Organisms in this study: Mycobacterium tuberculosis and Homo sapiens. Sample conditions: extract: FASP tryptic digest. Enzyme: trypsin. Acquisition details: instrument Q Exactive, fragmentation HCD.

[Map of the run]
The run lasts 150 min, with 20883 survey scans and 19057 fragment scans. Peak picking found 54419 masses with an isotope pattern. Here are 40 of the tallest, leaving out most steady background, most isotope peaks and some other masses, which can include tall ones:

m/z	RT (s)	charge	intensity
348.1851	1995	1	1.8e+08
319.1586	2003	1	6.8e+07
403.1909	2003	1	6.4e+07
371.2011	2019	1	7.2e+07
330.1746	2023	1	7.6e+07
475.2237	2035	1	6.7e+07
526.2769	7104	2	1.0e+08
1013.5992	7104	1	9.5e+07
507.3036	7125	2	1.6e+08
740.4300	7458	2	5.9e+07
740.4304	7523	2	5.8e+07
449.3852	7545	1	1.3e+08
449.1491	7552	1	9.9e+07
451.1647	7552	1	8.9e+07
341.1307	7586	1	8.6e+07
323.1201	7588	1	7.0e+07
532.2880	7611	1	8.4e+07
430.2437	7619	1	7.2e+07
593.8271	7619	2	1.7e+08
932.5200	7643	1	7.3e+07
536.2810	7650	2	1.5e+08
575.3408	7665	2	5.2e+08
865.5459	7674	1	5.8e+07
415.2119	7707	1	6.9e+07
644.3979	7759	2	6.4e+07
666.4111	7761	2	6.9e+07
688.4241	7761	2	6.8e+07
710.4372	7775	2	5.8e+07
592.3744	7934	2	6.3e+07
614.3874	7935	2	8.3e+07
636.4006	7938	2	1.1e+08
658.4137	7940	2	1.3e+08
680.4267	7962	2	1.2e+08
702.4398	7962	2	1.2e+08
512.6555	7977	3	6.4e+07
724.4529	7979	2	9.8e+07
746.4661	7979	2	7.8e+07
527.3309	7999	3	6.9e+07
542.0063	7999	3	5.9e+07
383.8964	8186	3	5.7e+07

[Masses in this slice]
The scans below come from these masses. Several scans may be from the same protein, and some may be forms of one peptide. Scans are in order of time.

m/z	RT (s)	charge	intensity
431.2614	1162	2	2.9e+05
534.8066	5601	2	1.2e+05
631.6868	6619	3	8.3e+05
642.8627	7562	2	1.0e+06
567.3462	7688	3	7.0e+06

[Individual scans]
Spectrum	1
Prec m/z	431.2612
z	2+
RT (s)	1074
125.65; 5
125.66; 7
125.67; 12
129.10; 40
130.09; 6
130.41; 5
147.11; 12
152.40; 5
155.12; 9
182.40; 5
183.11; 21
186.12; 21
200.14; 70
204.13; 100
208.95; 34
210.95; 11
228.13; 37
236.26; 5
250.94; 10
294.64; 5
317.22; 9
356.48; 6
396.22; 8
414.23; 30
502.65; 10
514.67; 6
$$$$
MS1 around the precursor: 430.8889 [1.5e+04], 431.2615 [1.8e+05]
Fragment ions:
y2 204.13
b2 200.14
y1-H2O 129.10
b2-NH3 183.11
y2-H2O 186.12
y1 147.11
y1-NH3 130.09
First choice: KAGATTKGK
Est. probability: 90%
Lower-ranked matches: none found
Protein: UPF0235 protein C15orf40 (C15orf40, Q8WUR7)

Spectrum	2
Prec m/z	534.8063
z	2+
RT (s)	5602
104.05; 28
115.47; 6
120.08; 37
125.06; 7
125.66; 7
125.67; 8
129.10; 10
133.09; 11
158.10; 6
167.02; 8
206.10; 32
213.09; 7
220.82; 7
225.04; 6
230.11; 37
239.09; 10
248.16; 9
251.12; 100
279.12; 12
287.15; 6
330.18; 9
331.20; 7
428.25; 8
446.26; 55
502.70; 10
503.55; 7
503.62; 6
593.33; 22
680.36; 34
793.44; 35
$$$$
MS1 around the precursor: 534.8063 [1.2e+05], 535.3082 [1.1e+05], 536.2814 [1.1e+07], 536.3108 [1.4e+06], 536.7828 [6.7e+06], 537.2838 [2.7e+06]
Fragment ions:
b6 793.44
y5 680.36
M immonium 104.05
y1-H2O 129.10
First choice: KKMEIYQK at M+1
Est. probability: 25%
Lower-ranked matches: none found
Protein: CDK-activating kinase assembly factor MAT1 (MNAT1, P51948), if the peptide is right

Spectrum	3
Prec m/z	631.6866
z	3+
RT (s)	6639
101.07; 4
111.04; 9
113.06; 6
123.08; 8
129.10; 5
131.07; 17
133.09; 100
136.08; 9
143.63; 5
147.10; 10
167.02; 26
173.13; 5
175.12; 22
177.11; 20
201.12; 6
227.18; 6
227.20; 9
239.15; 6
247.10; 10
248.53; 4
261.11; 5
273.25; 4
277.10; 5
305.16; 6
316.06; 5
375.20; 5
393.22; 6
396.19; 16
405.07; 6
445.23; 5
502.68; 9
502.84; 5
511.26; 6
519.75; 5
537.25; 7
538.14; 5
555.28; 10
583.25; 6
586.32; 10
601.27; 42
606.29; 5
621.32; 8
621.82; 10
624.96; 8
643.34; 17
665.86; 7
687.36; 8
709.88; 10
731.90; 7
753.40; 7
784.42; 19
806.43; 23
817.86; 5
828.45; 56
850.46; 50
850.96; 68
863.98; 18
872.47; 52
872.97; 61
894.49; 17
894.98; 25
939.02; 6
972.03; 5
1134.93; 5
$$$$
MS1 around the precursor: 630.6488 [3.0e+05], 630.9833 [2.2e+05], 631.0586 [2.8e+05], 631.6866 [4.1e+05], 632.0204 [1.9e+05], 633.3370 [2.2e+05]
Fragment ions: no assignments
First choice: none found

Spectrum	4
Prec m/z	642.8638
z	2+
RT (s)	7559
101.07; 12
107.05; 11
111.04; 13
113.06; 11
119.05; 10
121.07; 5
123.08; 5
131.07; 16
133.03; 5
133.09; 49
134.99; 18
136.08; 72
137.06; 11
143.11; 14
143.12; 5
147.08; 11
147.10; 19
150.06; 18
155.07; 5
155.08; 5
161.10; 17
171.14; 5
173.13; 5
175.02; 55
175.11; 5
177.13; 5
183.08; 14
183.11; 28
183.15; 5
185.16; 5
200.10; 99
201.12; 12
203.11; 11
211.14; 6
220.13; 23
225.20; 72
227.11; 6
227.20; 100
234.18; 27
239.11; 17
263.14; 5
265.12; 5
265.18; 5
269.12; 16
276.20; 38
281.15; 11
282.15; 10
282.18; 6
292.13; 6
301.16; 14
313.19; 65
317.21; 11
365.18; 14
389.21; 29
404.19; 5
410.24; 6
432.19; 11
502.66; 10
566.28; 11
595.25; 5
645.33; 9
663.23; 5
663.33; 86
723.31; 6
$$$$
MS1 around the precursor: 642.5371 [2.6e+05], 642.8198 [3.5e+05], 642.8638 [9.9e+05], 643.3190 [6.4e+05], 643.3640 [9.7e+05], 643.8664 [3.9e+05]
Fragment ions:
b2 200.10
y6 663.33
Y immonium 136.08
b3 313.19
b2-NH3 183.08
Q immonium 101.07
y2 281.15
y5 566.28
y6-H2O 645.33
First choice: AQLVPLPPSTYV
Est. probability: 70%
Lower-ranked matches: none found
Protein: Alpha-2-HS-glycoprotein (AHSG, P02765), if the peptide is right

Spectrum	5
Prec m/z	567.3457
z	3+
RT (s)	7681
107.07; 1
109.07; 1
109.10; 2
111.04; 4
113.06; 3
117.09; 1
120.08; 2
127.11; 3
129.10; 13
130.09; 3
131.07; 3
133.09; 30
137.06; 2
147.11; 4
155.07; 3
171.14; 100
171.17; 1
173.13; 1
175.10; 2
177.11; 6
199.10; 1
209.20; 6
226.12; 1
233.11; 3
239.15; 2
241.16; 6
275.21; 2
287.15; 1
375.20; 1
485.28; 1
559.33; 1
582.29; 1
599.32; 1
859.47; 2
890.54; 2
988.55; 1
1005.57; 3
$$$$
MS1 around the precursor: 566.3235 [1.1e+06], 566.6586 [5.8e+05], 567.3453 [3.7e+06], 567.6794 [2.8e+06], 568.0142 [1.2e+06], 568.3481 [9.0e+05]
Fragment ions: no assignments
First choice: no confident match

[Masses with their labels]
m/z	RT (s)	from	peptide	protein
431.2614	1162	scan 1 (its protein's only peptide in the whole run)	KAGATTKGK	C15orf40 (rests on one peptide)
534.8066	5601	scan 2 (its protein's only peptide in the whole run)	KKMEIYQK at M+1 (only a guess)	MNAT1, if the peptide is right (rests on one peptide)
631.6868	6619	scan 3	no label	-
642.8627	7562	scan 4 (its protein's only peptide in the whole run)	AQLVPLPPSTYV (uncertain)	AHSG, if the peptide is right (rests on one peptide)
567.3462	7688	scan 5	probably a PEG-type polymer or detergent, one of a series with steps of C2H4O	-